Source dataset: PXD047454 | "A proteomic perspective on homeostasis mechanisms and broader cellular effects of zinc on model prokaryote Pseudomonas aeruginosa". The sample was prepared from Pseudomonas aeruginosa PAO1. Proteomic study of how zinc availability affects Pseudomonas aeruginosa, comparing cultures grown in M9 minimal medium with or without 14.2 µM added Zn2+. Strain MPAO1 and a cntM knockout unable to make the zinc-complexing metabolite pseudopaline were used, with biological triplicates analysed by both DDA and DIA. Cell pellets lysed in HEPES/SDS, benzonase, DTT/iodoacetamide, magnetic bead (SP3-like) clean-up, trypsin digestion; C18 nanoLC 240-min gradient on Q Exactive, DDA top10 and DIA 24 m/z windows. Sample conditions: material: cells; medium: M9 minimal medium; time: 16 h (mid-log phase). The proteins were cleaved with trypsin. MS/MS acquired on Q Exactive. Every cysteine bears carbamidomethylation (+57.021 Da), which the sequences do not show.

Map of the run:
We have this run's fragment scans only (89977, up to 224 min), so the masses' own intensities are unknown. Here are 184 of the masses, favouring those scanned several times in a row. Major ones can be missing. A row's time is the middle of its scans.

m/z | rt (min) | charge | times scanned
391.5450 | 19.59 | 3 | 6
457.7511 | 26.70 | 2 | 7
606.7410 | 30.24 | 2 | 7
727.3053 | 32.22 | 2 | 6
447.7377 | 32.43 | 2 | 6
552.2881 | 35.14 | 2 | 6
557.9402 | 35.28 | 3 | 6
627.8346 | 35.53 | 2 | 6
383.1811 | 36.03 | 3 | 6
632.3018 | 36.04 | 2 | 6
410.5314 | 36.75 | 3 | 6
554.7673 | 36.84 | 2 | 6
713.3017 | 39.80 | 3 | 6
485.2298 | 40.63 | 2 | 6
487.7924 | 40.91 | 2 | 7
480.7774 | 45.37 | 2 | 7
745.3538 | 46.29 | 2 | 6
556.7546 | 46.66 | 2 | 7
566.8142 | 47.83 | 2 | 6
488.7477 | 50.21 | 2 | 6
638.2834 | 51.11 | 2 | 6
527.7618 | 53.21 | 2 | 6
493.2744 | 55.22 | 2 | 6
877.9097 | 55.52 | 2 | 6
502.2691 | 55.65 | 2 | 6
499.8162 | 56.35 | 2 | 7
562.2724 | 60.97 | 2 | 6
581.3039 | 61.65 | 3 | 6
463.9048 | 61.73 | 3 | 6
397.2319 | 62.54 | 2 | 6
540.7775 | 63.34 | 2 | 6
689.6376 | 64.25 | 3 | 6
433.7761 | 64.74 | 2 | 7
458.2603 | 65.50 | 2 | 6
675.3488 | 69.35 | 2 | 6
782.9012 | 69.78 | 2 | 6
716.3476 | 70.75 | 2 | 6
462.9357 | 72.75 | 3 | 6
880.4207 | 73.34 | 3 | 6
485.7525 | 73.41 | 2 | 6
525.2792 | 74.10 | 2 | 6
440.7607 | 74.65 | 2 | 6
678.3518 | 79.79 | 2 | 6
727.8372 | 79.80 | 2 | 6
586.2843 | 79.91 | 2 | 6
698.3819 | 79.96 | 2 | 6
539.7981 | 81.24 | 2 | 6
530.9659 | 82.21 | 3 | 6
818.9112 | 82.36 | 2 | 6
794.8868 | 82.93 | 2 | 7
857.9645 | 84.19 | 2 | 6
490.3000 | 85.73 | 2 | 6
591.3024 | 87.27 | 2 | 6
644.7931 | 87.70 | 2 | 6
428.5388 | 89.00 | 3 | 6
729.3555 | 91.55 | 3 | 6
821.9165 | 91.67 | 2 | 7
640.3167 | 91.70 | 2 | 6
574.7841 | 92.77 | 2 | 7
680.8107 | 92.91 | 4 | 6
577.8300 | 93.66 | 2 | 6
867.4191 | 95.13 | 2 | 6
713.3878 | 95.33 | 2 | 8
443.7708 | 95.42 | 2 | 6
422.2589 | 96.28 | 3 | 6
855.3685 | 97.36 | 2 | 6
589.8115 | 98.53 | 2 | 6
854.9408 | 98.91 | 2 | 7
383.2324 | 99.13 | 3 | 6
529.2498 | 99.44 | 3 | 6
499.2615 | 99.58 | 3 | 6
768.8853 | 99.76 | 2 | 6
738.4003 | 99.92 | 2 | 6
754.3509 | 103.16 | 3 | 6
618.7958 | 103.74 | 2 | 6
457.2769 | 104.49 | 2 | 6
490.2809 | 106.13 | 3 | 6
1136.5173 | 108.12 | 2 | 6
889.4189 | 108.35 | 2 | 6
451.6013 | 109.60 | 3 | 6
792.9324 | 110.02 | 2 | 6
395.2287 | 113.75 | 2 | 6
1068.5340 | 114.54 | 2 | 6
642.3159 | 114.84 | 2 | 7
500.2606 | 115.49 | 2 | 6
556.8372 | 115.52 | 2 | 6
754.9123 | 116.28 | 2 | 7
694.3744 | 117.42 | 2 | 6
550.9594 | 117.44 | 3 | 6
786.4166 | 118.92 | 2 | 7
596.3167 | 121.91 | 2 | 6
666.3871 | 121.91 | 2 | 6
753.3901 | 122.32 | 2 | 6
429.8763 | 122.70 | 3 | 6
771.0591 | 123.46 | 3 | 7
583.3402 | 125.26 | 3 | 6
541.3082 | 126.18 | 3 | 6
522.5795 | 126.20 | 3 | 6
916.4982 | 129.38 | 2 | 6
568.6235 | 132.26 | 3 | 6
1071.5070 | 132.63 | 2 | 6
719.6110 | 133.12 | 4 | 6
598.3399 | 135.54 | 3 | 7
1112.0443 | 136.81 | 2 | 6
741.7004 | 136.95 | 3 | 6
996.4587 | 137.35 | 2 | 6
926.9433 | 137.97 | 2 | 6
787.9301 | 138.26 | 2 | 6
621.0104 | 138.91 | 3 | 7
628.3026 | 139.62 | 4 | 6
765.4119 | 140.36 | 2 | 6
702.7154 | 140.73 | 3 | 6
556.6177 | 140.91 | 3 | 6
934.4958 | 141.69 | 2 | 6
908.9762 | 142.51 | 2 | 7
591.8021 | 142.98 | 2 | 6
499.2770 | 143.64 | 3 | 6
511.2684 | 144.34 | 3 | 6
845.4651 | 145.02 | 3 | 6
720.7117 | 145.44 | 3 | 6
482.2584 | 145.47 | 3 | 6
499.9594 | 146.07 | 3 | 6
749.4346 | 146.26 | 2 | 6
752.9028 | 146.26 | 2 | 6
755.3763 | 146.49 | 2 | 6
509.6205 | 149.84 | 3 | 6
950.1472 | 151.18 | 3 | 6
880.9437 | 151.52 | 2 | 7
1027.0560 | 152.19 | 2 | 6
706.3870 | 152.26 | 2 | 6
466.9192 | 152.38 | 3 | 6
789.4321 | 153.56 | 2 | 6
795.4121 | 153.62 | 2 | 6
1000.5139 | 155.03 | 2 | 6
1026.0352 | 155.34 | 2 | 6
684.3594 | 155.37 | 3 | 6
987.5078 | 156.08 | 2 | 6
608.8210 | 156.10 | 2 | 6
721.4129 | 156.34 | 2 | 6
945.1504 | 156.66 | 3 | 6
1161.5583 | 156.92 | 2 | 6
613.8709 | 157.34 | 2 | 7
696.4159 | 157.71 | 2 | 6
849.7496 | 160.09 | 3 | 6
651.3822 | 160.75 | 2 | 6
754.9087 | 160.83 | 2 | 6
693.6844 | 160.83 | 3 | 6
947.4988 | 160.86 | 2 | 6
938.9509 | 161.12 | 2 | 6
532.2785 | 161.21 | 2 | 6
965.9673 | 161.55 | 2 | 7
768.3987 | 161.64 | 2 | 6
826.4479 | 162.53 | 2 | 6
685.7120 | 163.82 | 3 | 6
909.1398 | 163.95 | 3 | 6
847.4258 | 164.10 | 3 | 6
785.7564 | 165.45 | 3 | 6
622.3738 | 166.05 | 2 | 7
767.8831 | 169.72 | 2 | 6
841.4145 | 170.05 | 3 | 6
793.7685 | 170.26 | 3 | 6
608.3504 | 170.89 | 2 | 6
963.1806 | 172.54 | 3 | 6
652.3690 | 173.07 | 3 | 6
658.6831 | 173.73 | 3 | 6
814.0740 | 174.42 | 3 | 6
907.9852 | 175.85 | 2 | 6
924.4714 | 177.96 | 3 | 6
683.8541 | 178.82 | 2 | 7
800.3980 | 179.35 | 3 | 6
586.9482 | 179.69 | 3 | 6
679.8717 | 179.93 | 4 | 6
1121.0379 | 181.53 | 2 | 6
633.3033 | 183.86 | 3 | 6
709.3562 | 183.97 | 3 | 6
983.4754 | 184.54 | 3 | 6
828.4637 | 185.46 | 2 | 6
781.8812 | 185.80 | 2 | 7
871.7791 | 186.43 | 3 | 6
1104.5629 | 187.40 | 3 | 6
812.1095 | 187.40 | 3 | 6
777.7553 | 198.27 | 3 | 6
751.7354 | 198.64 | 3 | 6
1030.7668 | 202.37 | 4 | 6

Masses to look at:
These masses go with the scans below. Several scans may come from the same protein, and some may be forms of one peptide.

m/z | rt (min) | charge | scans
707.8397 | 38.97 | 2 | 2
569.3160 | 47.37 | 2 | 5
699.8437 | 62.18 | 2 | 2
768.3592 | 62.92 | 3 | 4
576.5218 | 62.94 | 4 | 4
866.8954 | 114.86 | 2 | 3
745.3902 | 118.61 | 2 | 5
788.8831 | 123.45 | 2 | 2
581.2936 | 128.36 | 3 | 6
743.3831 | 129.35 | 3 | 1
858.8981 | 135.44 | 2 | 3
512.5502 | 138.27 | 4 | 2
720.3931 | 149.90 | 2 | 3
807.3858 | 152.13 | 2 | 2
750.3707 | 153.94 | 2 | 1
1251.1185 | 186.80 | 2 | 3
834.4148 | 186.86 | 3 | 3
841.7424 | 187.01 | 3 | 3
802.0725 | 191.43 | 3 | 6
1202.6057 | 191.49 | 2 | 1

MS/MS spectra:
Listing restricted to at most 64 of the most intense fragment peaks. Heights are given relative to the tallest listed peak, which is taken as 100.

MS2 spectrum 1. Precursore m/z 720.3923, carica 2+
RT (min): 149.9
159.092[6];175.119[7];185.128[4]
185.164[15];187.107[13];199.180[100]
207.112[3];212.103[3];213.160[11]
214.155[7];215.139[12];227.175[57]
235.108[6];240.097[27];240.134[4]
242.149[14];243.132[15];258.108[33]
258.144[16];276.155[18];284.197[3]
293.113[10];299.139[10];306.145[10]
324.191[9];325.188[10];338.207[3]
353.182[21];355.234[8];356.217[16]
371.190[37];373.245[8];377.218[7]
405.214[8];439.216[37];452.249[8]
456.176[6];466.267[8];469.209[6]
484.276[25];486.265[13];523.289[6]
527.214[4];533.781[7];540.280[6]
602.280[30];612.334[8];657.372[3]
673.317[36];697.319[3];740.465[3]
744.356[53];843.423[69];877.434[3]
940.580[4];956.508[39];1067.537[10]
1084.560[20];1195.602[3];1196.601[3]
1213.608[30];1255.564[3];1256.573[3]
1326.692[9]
Putative peptide: ILEQIVAAYYEK
Confidence in the match: high
Could also be: none
Explained peaks:
159.092[6] ?;175.119[7] ?;185.128[4] ?
185.164[15] int IV-CO;187.107[13] ?;199.180[100] a2
207.112[3] int AY-CO;212.103[3] ?;213.160[11] int IV
214.155[7] int QI-CO;215.139[12] int LE-CO;227.175[57] b2
235.108[6] int AY;240.097[27] int EQ-H2O;240.134[4] ?
242.149[14] int QI;243.132[15] int LE;258.108[33] int EQ
258.144[16] y2-H2O;276.155[18] y2;284.197[3] int IVA
293.113[10] int YE;299.139[10] ?;306.145[10] int AAY
324.191[9] ?;325.188[10] ?;338.207[3] b3-H2O
353.182[21] int LEQ-H2O;355.234[8] int IVAA;356.217[16] b3
371.190[37] int LEQ;373.245[8] ?;377.218[7] ?
405.214[8] int VAAY;439.216[37] y3;452.249[8] ?
456.176[6] int YYE;466.267[8] b4-H2O;469.209[6] int AAYY
484.276[25] b4;486.265[13] ?;523.289[6] ?
527.214[4] int AYYE;533.781[7] y9-H2O++;540.280[6] ?
602.280[30] y4;612.334[8] ?;657.372[3] ?
673.317[36] y5;697.319[3] ?;740.465[3] ?
744.356[53] y6;843.423[69] y7;877.434[3] ?
940.580[4] ?;956.508[39] y8;1067.537[10] y9-NH3
1084.560[20] y9;1195.602[3] y10-H2O;1196.601[3] y10-H2O isotope
1213.608[30] y10;1255.564[3] ?;1256.573[3] ?
1326.692[9] y11

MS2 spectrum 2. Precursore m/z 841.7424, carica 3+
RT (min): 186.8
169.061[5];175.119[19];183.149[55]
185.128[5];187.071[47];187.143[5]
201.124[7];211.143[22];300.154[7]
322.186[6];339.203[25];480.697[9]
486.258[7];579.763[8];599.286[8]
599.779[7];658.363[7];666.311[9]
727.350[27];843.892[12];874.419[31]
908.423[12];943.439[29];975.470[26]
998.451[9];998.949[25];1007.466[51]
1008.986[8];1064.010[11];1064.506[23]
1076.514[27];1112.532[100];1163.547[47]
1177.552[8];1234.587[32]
Putative peptide: EGLPIQAESQTLASTTFQNYFR + a sodium ion in place of a proton (+21.982 Da) (site open)
Confidence in the match: fairly high
Could also be: none
Explained peaks:
169.061[5] b2-H2O;175.119[19] y1;183.149[55] int LP-CO
185.128[5] int LA;187.071[47] b2;187.143[5] ?
201.124[7] ?;211.143[22] int LP;300.154[7] b3
322.186[6] y2;339.203[25] int PIQ;480.697[9] ?
486.258[7] ?;579.763[8] ?;599.286[8] y4
599.779[7] ?;658.363[7] ?;666.311[9] ?
727.350[27] y5;843.892[12] ?;874.419[31] y6
908.423[12] ?;943.439[29] y16++;975.470[26] y7
998.451[9] y17-H2O++;998.949[25] y17-NH3++;1007.466[51] y17++
1008.986[8] ?;1064.010[11] y18++;1064.506[23] y18++ isotope
1076.514[27] y8;1112.532[100] y19++;1163.547[47] y9
1177.552[8] ?;1234.587[32] y10

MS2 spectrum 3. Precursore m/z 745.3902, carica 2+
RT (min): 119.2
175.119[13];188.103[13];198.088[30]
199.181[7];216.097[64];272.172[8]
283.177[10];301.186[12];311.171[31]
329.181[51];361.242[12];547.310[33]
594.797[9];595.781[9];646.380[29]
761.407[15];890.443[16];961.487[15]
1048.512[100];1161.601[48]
Putative peptide: NTLLSAEDVGETIK
Confidence in the match: high
Could also be: none
Explained peaks:
175.119[13] ?;188.103[13] a2;198.088[30] b2-H2O
199.181[7] ?;216.097[64] b2;272.172[8] ?
283.177[10] ?;301.186[12] a3;311.171[31] b3-H2O
329.181[51] b3;361.242[12] y3;547.310[33] y5
594.797[9] ?;595.781[9] ?;646.380[29] y6
761.407[15] y7;890.443[16] y8;961.487[15] y9
1048.512[100] y10;1161.601[48] y11

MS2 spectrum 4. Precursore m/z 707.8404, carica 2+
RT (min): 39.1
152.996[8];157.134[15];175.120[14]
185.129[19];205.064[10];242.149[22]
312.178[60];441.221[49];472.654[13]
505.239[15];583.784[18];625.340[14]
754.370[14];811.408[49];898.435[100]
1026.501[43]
Putative peptide: ALGM[+15.9949]QSGEAIEHR
Confidence in the match: high
Could also be: none
Explained peaks:
152.996[8] ?;157.134[15] a2;175.120[14] y1
185.129[19] b2;205.064[10] int GM[+15.9949];242.149[22] b3
312.178[60] y2;441.221[49] y3;472.654[13] ?
505.239[15] y9-NH3++;583.784[18] ?;625.340[14] y5
754.370[14] ?;811.408[49] y7;898.435[100] y8
1026.501[43] y9

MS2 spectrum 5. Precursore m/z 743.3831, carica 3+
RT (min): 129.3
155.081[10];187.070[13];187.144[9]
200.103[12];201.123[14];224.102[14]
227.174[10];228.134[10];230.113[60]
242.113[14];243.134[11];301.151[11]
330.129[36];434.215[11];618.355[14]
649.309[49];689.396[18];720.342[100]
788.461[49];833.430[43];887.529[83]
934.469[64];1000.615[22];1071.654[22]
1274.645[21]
Putative peptide: EAEIIAQAGAPGSVTIATNMAGR
Confidence in the match: fairly high
Could also be: none
Explained peaks:
155.081[10] int PG;187.070[13] ?;187.144[9] ?
200.103[12] int AQ;201.123[14] int VT;224.102[14] int PGS-H2O
227.174[10] int II;228.134[10] ?;230.113[60] ?
242.113[14] int PGS;243.134[11] int EI;301.151[11] ?
330.129[36] b3;434.215[11] y4;618.355[14] ?
649.309[49] y6;689.396[18] ?;720.342[100] y7
788.461[49] ?;833.430[43] y8;887.529[83] ?
934.469[64] y9;1000.615[22] ?;1071.654[22] ?
1274.645[21] y13

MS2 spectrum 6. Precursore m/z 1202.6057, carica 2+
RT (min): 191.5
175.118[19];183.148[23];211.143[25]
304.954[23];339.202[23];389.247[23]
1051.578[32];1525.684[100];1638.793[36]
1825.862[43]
Putative peptide: LPIQQWLDEDDKLYEETLR
Confidence in the match: fairly high
Could also be: none
Explained peaks:
175.118[19] y1;183.148[23] a2;211.143[25] b2
304.954[23] ?;339.202[23] int PIQ;389.247[23] y3
1051.578[32] y8;1525.684[100] y12;1638.793[36] y13
1825.862[43] ?

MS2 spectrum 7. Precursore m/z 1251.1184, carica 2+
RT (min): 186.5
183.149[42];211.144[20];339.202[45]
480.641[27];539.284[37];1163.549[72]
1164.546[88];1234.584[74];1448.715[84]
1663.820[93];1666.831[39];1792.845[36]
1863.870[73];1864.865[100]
Putative peptide: EGLPIQAESQTLASTTFQNYFR
Confidence in the match: fairly high
Could also be: none
Explained peaks:
183.149[42] int LP-CO;211.144[20] int LP;339.202[45] int PIQ
480.641[27] ?;539.284[37] int PIQAE;1163.549[72] y9
1164.546[88] y9 isotope;1234.584[74] y10;1448.715[84] y12
1663.820[93] y14;1666.831[39] ?;1792.845[36] y15
1863.870[73] y16;1864.865[100] y16 isotope

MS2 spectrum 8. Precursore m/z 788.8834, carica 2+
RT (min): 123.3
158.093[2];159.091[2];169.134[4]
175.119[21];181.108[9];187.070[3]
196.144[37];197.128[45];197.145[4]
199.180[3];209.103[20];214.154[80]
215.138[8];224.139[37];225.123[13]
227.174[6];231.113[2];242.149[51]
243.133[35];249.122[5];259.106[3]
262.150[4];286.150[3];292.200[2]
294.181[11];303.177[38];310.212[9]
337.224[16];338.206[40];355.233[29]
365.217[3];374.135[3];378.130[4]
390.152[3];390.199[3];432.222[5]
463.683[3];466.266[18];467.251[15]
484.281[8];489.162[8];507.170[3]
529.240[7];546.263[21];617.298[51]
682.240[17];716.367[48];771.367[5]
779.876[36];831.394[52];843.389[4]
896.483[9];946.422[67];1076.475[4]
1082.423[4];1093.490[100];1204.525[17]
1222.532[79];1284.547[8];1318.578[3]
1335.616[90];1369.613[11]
Putative peptide: QLLEFDDVANEQR
Confidence in the match: high
Could also be: none
Explained peaks:
158.093[2] y1-NH3;159.091[2] ?;169.134[4] ?
175.119[21] y1;181.108[9] ?;187.070[3] ?
196.144[37] ?;197.128[45] ?;197.145[4] ?
199.180[3] int LL-CO;209.103[20] ?;214.154[80] a2
215.138[8] int LE-CO;224.139[37] b2-H2O;225.123[13] b2-NH3
227.174[6] int LL;231.113[2] ?;242.149[51] b2
243.133[35] int LE;249.122[5] ?;259.106[3] ?
262.150[4] ?;286.150[3] y2-NH3;292.200[2] ?
294.181[11] ?;303.177[38] y2;310.212[9] ?
337.224[16] b3-H2O;338.206[40] b3-NH3;355.233[29] b3
365.217[3] ?;374.135[3] ?;378.130[4] int FDD
390.152[3] ?;390.199[3] int LEF;432.222[5] y3
463.683[3] ?;466.266[18] b4-H2O;467.251[15] b4-NH3
484.281[8] b4;489.162[8] ?;507.170[3] int EFDD
529.240[7] y4-NH3;546.263[21] y4;617.298[51] y5
682.240[17] ?;716.367[48] y6;771.367[5] ?
779.876[36] parent-H2O++;831.394[52] y7;843.389[4] b7-H2O
896.483[9] ?;946.422[67] y8;1076.475[4] ?
1082.423[4] ?;1093.490[100] y9;1204.525[17] y10-H2O
1222.532[79] y10;1284.547[8] ?;1318.578[3] y11-NH3
1335.616[90] y11;1369.613[11] ?
Probable second peptide in the scan: HADDNEPFSSLAFK/2 at m/z 789.36, with b2 209.10, y2 294.18, y3 365.22, b6 682.24, y8 896.48, b12 1284.55

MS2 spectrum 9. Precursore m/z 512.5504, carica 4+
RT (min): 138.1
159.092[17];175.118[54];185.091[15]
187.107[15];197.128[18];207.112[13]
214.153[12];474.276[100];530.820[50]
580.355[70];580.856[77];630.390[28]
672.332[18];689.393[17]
Putative peptide: QIYGLDVVVIPTHRPIAR
Confidence in the match: low
Could also be: none
Explained peaks:
159.092[17] ?;175.118[54] y1;185.091[15] ?
187.107[15] ?;197.128[18] ?;207.112[13] ?
214.153[12] a2;474.276[100] y8++;530.820[50] y9++
580.355[70] y10++;580.856[77] y10++ isotope;630.390[28] ?
672.332[18] b6-H2O;689.393[17] ?

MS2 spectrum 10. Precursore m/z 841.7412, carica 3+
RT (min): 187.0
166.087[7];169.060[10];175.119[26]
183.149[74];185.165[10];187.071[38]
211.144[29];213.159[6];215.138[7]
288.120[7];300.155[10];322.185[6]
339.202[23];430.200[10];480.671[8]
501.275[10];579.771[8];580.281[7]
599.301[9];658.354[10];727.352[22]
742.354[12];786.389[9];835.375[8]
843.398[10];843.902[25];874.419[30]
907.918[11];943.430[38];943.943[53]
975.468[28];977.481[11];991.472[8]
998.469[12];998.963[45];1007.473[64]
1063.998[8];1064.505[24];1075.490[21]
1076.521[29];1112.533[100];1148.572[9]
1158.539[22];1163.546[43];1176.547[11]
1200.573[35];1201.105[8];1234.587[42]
The same precursor as scan 2 and at about the same time. The peaks in common include that scan's y7, y8, y9, y10, y16++, y17++, y18++ and y19++.
Putative peptide: EGLPIQAESQTLASTTFQNYFR, carrying a sodium ion in place of a proton (+21.982 Da) at an undetermined site
Confidence in the match: fairly high
Could also be: none
Explained peaks:
166.087[7] ?;169.060[10] b2-H2O;175.119[26] y1
183.149[74] int LP-CO;185.165[10] ?;187.071[38] b2
211.144[29] int LP;213.159[6] ?;215.138[7] int TL
288.120[7] ?;300.155[10] b3;322.185[6] y2
339.202[23] int PIQ;430.200[10] ?;480.671[8] ?
501.275[10] ?;579.771[8] ?;580.281[7] ?
599.301[9] y4;658.354[10] ?;727.352[22] y5
742.354[12] ?;786.389[9] ?;835.375[8] ?
843.398[10] ?;843.902[25] ?;874.419[30] y6
907.918[11] y15++;943.430[38] y16++;943.943[53] ?
975.468[28] y7;977.481[11] ?;991.472[8] ?
998.469[12] y17-H2O++;998.963[45] y17-NH3++;1007.473[64] y17++
1063.998[8] y18++;1064.505[24] ?;1075.490[21] b10
1076.521[29] y8;1112.533[100] y19++;1148.572[9] ?
1158.539[22] b11-H2O;1163.546[43] y9;1176.547[11] b11
1200.573[35] ?;1201.105[8] ?;1234.587[42] y10

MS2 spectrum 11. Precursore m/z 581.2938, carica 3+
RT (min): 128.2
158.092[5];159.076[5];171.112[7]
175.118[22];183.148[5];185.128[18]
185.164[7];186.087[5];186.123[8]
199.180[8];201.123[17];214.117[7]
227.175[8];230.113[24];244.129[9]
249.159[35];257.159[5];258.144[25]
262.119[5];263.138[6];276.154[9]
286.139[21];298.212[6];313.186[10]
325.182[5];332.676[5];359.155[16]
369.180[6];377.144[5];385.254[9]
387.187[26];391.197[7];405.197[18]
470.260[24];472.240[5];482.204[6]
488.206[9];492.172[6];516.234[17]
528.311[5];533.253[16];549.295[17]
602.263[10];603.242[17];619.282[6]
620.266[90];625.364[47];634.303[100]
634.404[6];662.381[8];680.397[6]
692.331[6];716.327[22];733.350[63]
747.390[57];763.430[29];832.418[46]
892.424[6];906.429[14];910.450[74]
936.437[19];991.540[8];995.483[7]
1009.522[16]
Putative peptide: KDFNDLVYLTQEEK
Confidence in the match: high
Could also be: none
Explained peaks:
158.092[5] ?;159.076[5] ?;171.112[7] ?
175.118[22] ?;183.148[5] ?;185.128[18] ?
185.164[7] ?;186.087[5] ?;186.123[8] ?
199.180[8] ?;201.123[17] ?;214.117[7] ?
227.175[8] ?;230.113[24] int TQ;244.129[9] b2
249.159[35] ?;257.159[5] ?;258.144[25] y2-H2O
262.119[5] int FN;263.138[6] int VY;276.154[9] y2
286.139[21] ?;298.212[6] ?;313.186[10] ?
325.182[5] ?;332.676[5] ?;359.155[16] int TQE
369.180[6] ?;377.144[5] int DFN;385.254[9] ?
387.187[26] y3-H2O;391.197[7] b3;405.197[18] y3
470.260[24] ?;472.240[5] int LTQE;482.204[6] ?
488.206[9] ?;492.172[6] int DFND;516.234[17] y4-NH3
528.311[5] ?;533.253[16] y4;549.295[17] ?
602.263[10] ?;603.242[17] b5-NH3;619.282[6] ?
620.266[90] b5;625.364[47] ?;634.303[100] y5
634.404[6] ?;662.381[8] ?;680.397[6] ?
692.331[6] ?;716.327[22] b6-NH3;733.350[63] b6
747.390[57] y6;763.430[29] ?;832.418[46] b7
892.424[6] ?;906.429[14] ?;910.450[74] y7
936.437[19] ?;991.540[8] ?;995.483[7] b8
1009.522[16] y8

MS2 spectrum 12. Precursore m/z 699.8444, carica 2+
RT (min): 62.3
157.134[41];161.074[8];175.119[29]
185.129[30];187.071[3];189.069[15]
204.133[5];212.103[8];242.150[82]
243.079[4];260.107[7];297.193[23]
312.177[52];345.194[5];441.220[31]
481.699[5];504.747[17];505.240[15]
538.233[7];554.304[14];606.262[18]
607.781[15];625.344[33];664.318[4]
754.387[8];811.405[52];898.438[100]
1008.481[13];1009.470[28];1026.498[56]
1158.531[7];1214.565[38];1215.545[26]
Against scan 4, the neutral mass is about 15.99 Da lighter. The peaks in common include scan 4's b3, y1, y2, y3, y5, y7, y8 and y9.
Putative peptide: ALGMQSGEAIEHR
Confidence in the match: high
Could also be: none
Explained peaks:
157.134[41] a2;161.074[8] int GM-CO;175.119[29] y1
185.129[30] b2;187.071[3] int GE;189.069[15] int GM
204.133[5] ?;212.103[8] ?;242.150[82] b3
243.079[4] ?;260.107[7] int MQ;297.193[23] ?
312.177[52] y2;345.194[5] ?;441.220[31] y3
481.699[5] ?;504.747[17] y9-H2O++;505.240[15] y9-NH3++
538.233[7] ?;554.304[14] y4;606.262[18] ?
607.781[15] y11++;625.344[33] y5;664.318[4] y12++
754.387[8] y6;811.405[52] y7;898.438[100] y8
1008.481[13] y9-H2O;1009.470[28] y9-NH3;1026.498[56] y9
1158.531[7] ?;1214.565[38] y11;1215.545[26] ?

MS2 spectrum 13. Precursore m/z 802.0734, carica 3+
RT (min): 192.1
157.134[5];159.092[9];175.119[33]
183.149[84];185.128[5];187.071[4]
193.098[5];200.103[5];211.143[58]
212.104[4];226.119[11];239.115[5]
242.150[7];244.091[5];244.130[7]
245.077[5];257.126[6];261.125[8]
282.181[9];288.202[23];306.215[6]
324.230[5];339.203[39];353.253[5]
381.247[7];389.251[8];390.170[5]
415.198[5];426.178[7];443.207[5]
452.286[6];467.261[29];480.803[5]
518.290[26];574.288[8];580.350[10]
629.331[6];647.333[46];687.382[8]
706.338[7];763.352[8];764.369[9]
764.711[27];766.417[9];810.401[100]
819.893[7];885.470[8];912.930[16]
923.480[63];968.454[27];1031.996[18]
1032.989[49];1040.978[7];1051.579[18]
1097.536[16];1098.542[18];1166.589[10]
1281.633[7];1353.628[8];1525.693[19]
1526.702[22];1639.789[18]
Same neutral mass as scan 6, at another charge. The peaks in common include that scan's b2, y1, y3, y8 and y12.
Putative peptide: LPIQQWLDEDDKLYEETLR
Confidence in the match: high
Could also be: none
Explained peaks:
157.134[5] ?;159.092[9] imm W;175.119[33] y1
183.149[84] a2;185.128[5] ?;187.071[4] ?
193.098[5] ?;200.103[5] ?;211.143[58] b2
212.104[4] ?;226.119[11] ?;239.115[5] ?
242.150[7] int IQ;244.091[5] ?;244.130[7] int DK
245.077[5] int DE;257.126[6] ?;261.125[8] ?
282.181[9] ?;288.202[23] y2;306.215[6] b3-H2O
324.230[5] b3;339.203[39] int PIQ;353.253[5] ?
381.247[7] ?;389.251[8] y3;390.170[5] ?
415.198[5] int WLD;426.178[7] ?;443.207[5] ?
452.286[6] b4;467.261[29] int PIQQ;480.803[5] ?
518.290[26] y4;574.288[8] ?;580.350[10] b5
629.331[6] y5-H2O;647.333[46] y5;687.382[8] ?
706.338[7] ?;763.352[8] y12++;764.369[9] ?
764.711[27] ?;766.417[9] b6;810.401[100] y6
819.893[7] y13++;885.470[8] ?;912.930[16] y14++
923.480[63] y7;968.454[27] y15-NH3++;1031.996[18] y16-H2O++
1032.989[49] ?;1040.978[7] y16++;1051.579[18] y8
1097.536[16] y17++;1098.542[18] ?;1166.589[10] y9
1281.633[7] y10;1353.628[8] b11;1525.693[19] y12
1526.702[22] y12 isotope;1639.789[18] ?

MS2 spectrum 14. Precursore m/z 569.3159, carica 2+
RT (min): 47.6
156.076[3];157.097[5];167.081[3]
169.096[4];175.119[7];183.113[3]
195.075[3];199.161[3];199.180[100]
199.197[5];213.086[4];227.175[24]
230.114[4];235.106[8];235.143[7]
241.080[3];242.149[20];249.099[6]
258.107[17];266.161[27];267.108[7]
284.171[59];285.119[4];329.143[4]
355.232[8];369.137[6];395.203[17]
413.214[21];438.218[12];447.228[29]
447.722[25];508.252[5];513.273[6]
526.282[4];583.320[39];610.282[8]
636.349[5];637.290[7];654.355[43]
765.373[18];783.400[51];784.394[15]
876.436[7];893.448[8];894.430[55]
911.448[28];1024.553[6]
Putative peptide: LLQEAGIEHK
Confidence in the match: high
Could also be: none
Explained peaks:
156.076[3] ?;157.097[5] ?;167.081[3] ?
169.096[4] ?;175.119[7] ?;183.113[3] ?
195.075[3] ?;199.161[3] ?;199.180[100] a2
199.197[5] ?;213.086[4] ?;227.175[24] b2
230.114[4] int QE-CO;235.106[8] ?;235.143[7] ?
241.080[3] ?;242.149[20] int LQ;249.099[6] int EH-H2O
258.107[17] int QE;266.161[27] y2-H2O;267.108[7] int EH
284.171[59] y2;285.119[4] ?;329.143[4] int QEA
355.232[8] b3;369.137[6] ?;395.203[17] y3-H2O
413.214[21] y3;438.218[12] ?;447.228[29] y8-H2O++
447.722[25] y8-NH3++;508.252[5] ?;513.273[6] ?
526.282[4] ?;583.320[39] y5;610.282[8] ?
636.349[5] y6-H2O;637.290[7] ?;654.355[43] y6
765.373[18] ?;783.400[51] y7;784.394[15] ?
876.436[7] ?;893.448[8] y8-H2O;894.430[55] y8-NH3
911.448[28] y8;1024.553[6] y9

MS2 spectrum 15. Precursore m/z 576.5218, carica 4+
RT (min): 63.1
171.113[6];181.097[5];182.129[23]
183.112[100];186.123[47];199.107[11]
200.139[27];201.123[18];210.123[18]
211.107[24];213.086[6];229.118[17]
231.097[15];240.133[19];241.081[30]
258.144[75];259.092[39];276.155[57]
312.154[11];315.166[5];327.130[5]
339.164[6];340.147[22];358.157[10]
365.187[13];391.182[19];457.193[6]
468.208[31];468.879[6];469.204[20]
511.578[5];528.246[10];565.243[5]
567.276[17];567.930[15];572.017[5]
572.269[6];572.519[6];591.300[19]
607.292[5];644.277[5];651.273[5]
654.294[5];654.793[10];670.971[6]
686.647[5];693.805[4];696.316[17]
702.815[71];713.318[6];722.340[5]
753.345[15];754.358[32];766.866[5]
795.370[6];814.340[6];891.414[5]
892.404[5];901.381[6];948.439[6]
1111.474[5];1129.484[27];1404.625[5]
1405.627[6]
Putative peptide: QVEEVEGKPTEEGHYSIDEK
Confidence in the match: high
Could also be: none
Explained peaks:
171.113[6] int PT-CO;181.097[5] int PT-H2O;182.129[23] ?
183.112[100] int SI-H2O;186.123[47] int GK;199.107[11] int PT
200.139[27] a2;201.123[18] int SI;210.123[18] b2-H2O
211.107[24] b2-NH3;213.086[6] int TE-H2O;229.118[17] int VE
231.097[15] int TE;240.133[19] ?;241.081[30] int EE-H2O
258.144[75] y2-H2O;259.092[39] int EE;276.155[57] y2
312.154[11] ?;315.166[5] int EGK;327.130[5] ?
339.164[6] b3-H2O;340.147[22] b3-NH3;358.157[10] ?
365.187[13] ?;391.182[19] y3;457.193[6] int PTEE
468.208[31] b4-H2O;468.879[6] y12+++;469.204[20] ?
511.578[5] y13+++;528.246[10] ?;565.243[5] ?
567.276[17] b5-H2O;567.930[15] ?;572.017[5] parent-H2O++++
572.269[6] parent-NH3++++;572.519[6] parent-NH3++++ isotope;591.300[19] y5
607.292[5] ?;644.277[5] ?;651.273[5] int PTEEGH
654.294[5] y11++;654.793[10] ?;670.971[6] ?
686.647[5] ?;693.805[4] y12-H2O++;696.316[17] b6-H2O
702.815[71] y12++;713.318[6] ?;722.340[5] ?
753.345[15] b7-H2O;754.358[32] y6;766.866[5] y13++
795.370[6] y14++;814.340[6] ?;891.414[5] y7
892.404[5] ?;901.381[6] ?;948.439[6] y8
1111.474[5] ?;1129.484[27] ?;1404.625[5] y12
1405.627[6] y12 isotope

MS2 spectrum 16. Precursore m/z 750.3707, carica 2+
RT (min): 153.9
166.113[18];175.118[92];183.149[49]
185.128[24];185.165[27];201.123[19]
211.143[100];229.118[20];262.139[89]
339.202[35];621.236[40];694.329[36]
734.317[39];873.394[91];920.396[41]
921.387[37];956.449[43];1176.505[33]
Putative peptide: LPIQQWLDEDDK
Confidence in the match: high
Could also be: none
Explained peaks:
166.113[18] ?;175.118[92] ?;183.149[49] a2
185.128[24] ?;185.165[27] ?;201.123[19] int LD-CO
211.143[100] b2;229.118[20] int LD;262.139[89] y2
339.202[35] int PIQ;621.236[40] y5;694.329[36] ?
734.317[39] y6;873.394[91] ?;920.396[41] y7
921.387[37] ?;956.449[43] ?;1176.505[33] y9

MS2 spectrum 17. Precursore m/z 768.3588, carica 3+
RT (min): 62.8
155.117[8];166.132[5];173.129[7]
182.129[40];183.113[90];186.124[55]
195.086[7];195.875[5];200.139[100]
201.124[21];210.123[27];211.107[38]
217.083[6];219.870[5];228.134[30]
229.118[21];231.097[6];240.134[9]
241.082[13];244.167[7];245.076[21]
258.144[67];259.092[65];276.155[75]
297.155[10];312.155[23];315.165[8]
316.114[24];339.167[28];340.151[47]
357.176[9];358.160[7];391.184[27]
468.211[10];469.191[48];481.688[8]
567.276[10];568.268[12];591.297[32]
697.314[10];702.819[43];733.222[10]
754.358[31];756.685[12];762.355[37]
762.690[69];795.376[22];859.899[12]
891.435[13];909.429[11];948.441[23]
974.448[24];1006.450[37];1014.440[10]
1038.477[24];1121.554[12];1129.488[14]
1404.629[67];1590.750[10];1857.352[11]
Same neutral mass as scan 15, at another charge and at about the same time. Shared peaks include that scan's y3, y5, y6, y7, y8, y12, y12++ and y14++.
Putative peptide: QVEEVEGKPTEEGHYSIDEK
Confidence in the match: high
Could also be: none
Explained peaks:
155.117[8] ?;166.132[5] ?;173.129[7] int SI-CO
182.129[40] ?;183.113[90] int SI-H2O;186.124[55] int GK
195.086[7] int GH;195.875[5] ?;200.139[100] a2
201.124[21] int SI;210.123[27] b2-H2O;211.107[38] b2-NH3
217.083[6] int DE-CO;219.870[5] ?;228.134[30] b2
229.118[21] int VE;231.097[6] int TE;240.134[9] ?
241.082[13] int EE-H2O;244.167[7] ?;245.076[21] int DE
258.144[67] y2-H2O;259.092[65] int EE;276.155[75] y2
297.155[10] int EGK-H2O;312.155[23] ?;315.165[8] int EGK
316.114[24] int EEG;339.167[28] b3-H2O;340.151[47] b3-NH3
357.176[9] b3;358.160[7] int VEE;391.184[27] y3
468.211[10] b4-H2O;469.191[48] b4-NH3;481.688[8] ?
567.276[10] b5-H2O;568.268[12] b5-NH3;591.297[32] y5
697.314[10] b6-NH3;702.819[43] y12++;733.222[10] ?
754.358[31] y6;756.685[12] ?;762.355[37] parent-H2O+++
762.690[69] parent-NH3+++;795.376[22] y14++;859.899[12] y15++
891.435[13] y7;909.429[11] y16++;948.441[23] y8
974.448[24] ?;1006.450[37] ?;1014.440[10] ?
1038.477[24] y18++;1121.554[12] ?;1129.488[14] ?
1404.629[67] y12;1590.750[10] ?;1857.352[11] ?

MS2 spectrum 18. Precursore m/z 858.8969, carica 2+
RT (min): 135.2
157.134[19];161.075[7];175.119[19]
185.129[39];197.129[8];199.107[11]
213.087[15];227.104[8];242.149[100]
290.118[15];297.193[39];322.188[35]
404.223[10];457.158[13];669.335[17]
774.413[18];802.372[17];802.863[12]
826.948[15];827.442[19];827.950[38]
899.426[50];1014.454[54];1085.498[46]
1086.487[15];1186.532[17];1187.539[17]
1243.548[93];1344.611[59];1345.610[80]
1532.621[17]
Putative peptide: LAGMTGTADTEAFEFR
Confidence in the match: high
Could also be: none
Explained peaks:
157.134[19] a2;161.075[7] ?;175.119[19] y1
185.129[39] b2;197.129[8] ?;199.107[11] ?
213.087[15] ?;227.104[8] ?;242.149[100] b3
290.118[15] int GMT;297.193[39] ?;322.188[35] y2
404.223[10] ?;457.158[13] ?;669.335[17] y5
774.413[18] ?;802.372[17] ?;802.863[12] ?
826.948[15] ?;827.442[19] ?;827.950[38] ?
899.426[50] y7;1014.454[54] y8;1085.498[46] y9
1086.487[15] ?;1186.532[17] y10;1187.539[17] y10 isotope
1243.548[93] y11;1344.611[59] y12;1345.610[80] y12 isotope
1532.621[17] ?

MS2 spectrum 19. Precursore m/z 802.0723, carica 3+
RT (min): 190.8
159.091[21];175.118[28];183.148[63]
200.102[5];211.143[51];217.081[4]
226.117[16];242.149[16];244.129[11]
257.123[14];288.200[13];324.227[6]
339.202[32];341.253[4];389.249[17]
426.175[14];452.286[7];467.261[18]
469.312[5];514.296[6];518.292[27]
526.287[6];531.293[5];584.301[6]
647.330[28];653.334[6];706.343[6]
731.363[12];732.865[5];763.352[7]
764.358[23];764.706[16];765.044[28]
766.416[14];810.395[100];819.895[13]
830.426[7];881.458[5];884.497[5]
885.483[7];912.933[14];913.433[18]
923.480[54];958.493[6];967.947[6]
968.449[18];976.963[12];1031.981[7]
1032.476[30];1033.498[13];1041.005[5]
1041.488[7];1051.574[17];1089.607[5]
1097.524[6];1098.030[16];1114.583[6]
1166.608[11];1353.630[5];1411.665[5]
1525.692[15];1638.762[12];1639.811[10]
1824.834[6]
Same neutral mass as scan 6, in a different charge state. Recurring here: scan 6's b2, y1, y3, y8, y12 and y13.
Putative peptide: LPIQQWLDEDDKLYEETLR
Confidence in the match: high
Could also be: none
Explained peaks:
159.091[21] imm W;175.118[28] y1;183.148[63] a2
200.102[5] ?;211.143[51] b2;217.081[4] ?
226.117[16] ?;242.149[16] int IQ;244.129[11] int DK
257.123[14] int QQ;288.200[13] y2;324.227[6] b3
339.202[32] int PIQ;341.253[4] ?;389.249[17] y3
426.175[14] ?;452.286[7] b4;467.261[18] int PIQQ
469.312[5] ?;514.296[6] ?;518.292[27] y4
526.287[6] y8++;531.293[5] ?;584.301[6] ?
647.330[28] y5;653.334[6] int PIQQW;706.343[6] ?
731.363[12] ?;732.865[5] ?;763.352[7] y12++
764.358[23] ?;764.706[16] ?;765.044[28] ?
766.416[14] b6;810.395[100] y6;819.895[13] y13++
830.426[7] ?;881.458[5] ?;884.497[5] ?
885.483[7] ?;912.933[14] y14++;913.433[18] y14++ isotope
923.480[54] y7;958.493[6] ?;967.947[6] y15-H2O++
968.449[18] y15-NH3++;976.963[12] y15++;1031.981[7] y16-H2O++
1032.476[30] y16-NH3++;1033.498[13] ?;1041.005[5] y16++
1041.488[7] ?;1051.574[17] y8;1089.607[5] ?
1097.524[6] y17++;1098.030[16] ?;1114.583[6] ?
1166.608[11] y9;1353.630[5] b11;1411.665[5] ?
1525.692[15] y12;1638.762[12] y13;1639.811[10] ?
1824.834[6] y14

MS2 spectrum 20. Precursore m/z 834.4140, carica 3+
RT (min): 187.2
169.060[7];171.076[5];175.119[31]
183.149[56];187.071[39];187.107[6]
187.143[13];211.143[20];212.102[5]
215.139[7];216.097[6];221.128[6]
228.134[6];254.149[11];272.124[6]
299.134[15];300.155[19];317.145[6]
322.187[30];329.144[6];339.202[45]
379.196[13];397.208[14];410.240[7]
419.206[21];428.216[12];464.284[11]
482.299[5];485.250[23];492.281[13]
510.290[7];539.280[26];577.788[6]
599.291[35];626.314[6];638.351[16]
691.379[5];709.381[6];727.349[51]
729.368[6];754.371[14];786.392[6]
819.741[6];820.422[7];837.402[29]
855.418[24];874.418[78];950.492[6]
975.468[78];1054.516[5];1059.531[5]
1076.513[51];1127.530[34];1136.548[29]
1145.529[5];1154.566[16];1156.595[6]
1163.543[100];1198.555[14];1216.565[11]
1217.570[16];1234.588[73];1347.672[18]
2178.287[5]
Compared with scan 10, this peptide measures about 21.98 Da lighter. Recurring here: that scan's y2, y4, y5, y6, y7, y8, y9 and y10. Shifted by that mass: scan 10's b11 to 1154.57.
Putative peptide: EGLPIQAESQTLASTTFQNYFR
Confidence in the match: high
Could also be: none
Explained peaks:
169.060[7] b2-H2O;171.076[5] ?;175.119[31] y1
183.149[56] int LP-CO;187.071[39] b2;187.107[6] ?
187.143[13] int TL-CO;211.143[20] int LP;212.102[5] ?
215.139[7] int TL;216.097[6] int SQ;221.128[6] ?
228.134[6] ?;254.149[11] ?;272.124[6] ?
299.134[15] int SQT-H2O;300.155[19] b3;317.145[6] int SQT
322.187[30] y2;329.144[6] int QAE;339.202[45] int PIQ
379.196[13] b4-H2O;397.208[14] b4;410.240[7] int PIQA
419.206[21] ?;428.216[12] ?;464.284[11] ?
482.299[5] a5;485.250[23] y3;492.281[13] b5-H2O
510.290[7] b5;539.280[26] int PIQAE;577.788[6] ?
599.291[35] y4;626.314[6] int PIQAES;638.351[16] b6
691.379[5] b7-H2O;709.381[6] b7;727.349[51] y5
729.368[6] ?;754.371[14] ?;786.392[6] ?
819.741[6] ?;820.422[7] b8-H2O;837.402[29] ?
855.418[24] ?;874.418[78] y6;950.492[6] ?
975.468[78] y7;1054.516[5] ?;1059.531[5] ?
1076.513[51] y8;1127.530[34] ?;1136.548[29] b11-H2O
1145.529[5] y9-H2O;1154.566[16] b11;1156.595[6] ?
1163.543[100] y9;1198.555[14] ?;1216.565[11] y10-H2O
1217.570[16] ?;1234.588[73] y10;1347.672[18] y11
2178.287[5] ?

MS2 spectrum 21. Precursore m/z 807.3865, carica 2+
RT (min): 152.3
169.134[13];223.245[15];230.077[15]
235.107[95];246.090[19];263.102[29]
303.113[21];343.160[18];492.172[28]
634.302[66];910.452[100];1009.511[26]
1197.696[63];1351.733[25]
Compared with scan 11, the neutral mass is about 128.10 Da lighter. Recurring here: that scan's y5, y7 and y8. Moved by the same mass: that scan's b3 to 263.10 (b2 here), b5 to 492.17 (b4 here).
Putative peptide: DFNDLVYLTQEEK
Confidence in the match: fairly high
Could also be: none
Explained peaks:
169.134[13] ?;223.245[15] ?;230.077[15] int ND
235.107[95] a2;246.090[19] ?;263.102[29] b2
303.113[21] ?;343.160[18] int NDL;492.172[28] b4
634.302[66] y5;910.452[100] y7;1009.511[26] y8
1197.696[63] ?;1351.733[25] ?

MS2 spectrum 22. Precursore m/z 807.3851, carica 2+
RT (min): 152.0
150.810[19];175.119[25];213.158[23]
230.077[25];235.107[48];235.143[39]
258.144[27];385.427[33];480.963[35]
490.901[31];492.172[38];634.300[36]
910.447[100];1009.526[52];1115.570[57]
Same precursor as scan 21 and at about the same time. The peaks in common include scan 21's b4, y5, y7 and y8.
Putative peptide: DFNDLVYLTQEEK
Confidence in the match: fairly high
Could also be: none
Explained peaks:
150.810[19] ?;175.119[25] ?;213.158[23] int LV
230.077[25] int ND;235.107[48] a2;235.143[39] ?
258.144[27] y2-H2O;385.427[33] ?;480.963[35] ?
490.901[31] ?;492.172[38] b4;634.300[36] y5
910.447[100] y7;1009.526[52] y8;1115.570[57] ?

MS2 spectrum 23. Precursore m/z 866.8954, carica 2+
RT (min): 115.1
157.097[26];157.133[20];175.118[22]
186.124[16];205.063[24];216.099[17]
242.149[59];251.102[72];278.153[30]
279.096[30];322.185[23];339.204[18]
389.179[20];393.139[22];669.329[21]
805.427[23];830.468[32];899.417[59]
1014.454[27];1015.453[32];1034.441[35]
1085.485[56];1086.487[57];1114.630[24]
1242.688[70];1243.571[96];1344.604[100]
Relative to scan 18, this peptide measures about 16.00 Da heavier. The peaks in common include that scan's y1, y2, y5, y7, y8, y9, y11 and y12.
Putative peptide: LAGM[+15.9949]TGTADTEAFEFR
Confidence in the match: high
Could also be: none
Explained peaks:
157.097[26] ?;157.133[20] a2;175.118[22] y1
186.124[16] ?;205.063[24] int GM[+15.9949];216.099[17] ?
242.149[59] b3;251.102[72] ?;278.153[30] ?
279.096[30] ?;322.185[23] y2;339.204[18] ?
389.179[20] b4;393.139[22] ?;669.329[21] y5
805.427[23] ?;830.468[32] ?;899.417[59] y7
1014.454[27] y8;1015.453[32] y8 isotope;1034.441[35] ?
1085.485[56] y9;1086.487[57] y9 isotope;1114.630[24] ?
1242.688[70] ?;1243.571[96] y11;1344.604[100] y12

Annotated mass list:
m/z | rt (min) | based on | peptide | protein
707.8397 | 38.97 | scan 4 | ALGM[+15.9949]QSGEAIEHR | secA
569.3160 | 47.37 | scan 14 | LLQEAGIEHK | secA
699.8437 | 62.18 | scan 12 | ALGMQSGEAIEHR | secA
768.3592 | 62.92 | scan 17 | QVEEVEGKPTEEGHYSIDEK | secA
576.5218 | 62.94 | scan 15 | QVEEVEGKPTEEGHYSIDEK | secA
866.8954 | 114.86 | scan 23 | LAGM[+15.9949]TGTADTEAFEFR | secA
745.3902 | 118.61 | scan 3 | NTLLSAEDVGETIK | secA
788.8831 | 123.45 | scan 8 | QLLEFDDVANEQR | secA
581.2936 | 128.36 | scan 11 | KDFNDLVYLTQEEK | secA
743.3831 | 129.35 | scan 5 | EAEIIAQAGAPGSVTIATNMAGR | secA
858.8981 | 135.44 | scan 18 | LAGMTGTADTEAFEFR | secA
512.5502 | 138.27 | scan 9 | QIYGLDVVVIPTHRPIAR (uncertain) | secA, if the peptide is right
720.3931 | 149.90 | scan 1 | ILEQIVAAYYEK | secA
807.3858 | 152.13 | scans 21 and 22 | DFNDLVYLTQEEK | secA
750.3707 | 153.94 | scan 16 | LPIQQWLDEDDK | secA
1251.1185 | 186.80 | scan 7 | EGLPIQAESQTLASTTFQNYFR | secA
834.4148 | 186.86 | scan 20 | EGLPIQAESQTLASTTFQNYFR | secA
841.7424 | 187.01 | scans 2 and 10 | EGLPIQAESQTLASTTFQNYFR, carrying a sodium ion in place of a proton (+21.982 Da) at an undetermined site | secA
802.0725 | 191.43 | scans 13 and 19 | LPIQQWLDEDDKLYEETLR | secA
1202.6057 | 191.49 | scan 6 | LPIQQWLDEDDKLYEETLR | secA

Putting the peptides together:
- Scans 1, 2, 3, 4, 5, 6, 7, 8, 10, 11, 12, 13, 14, 15, 16, 17, 18, 19, 20, 21, 22 and 23: 13 peptides of Protein translocase subunit SecA (secA, Q9LCT3). These scans cover residues 249-268, 361-382, 387-402, 421-434, 468-477, 487-509, 609-621, 644-656, 664-677, 718-736 and 739-750 of its 916 residues. Scan 9 may belong here too.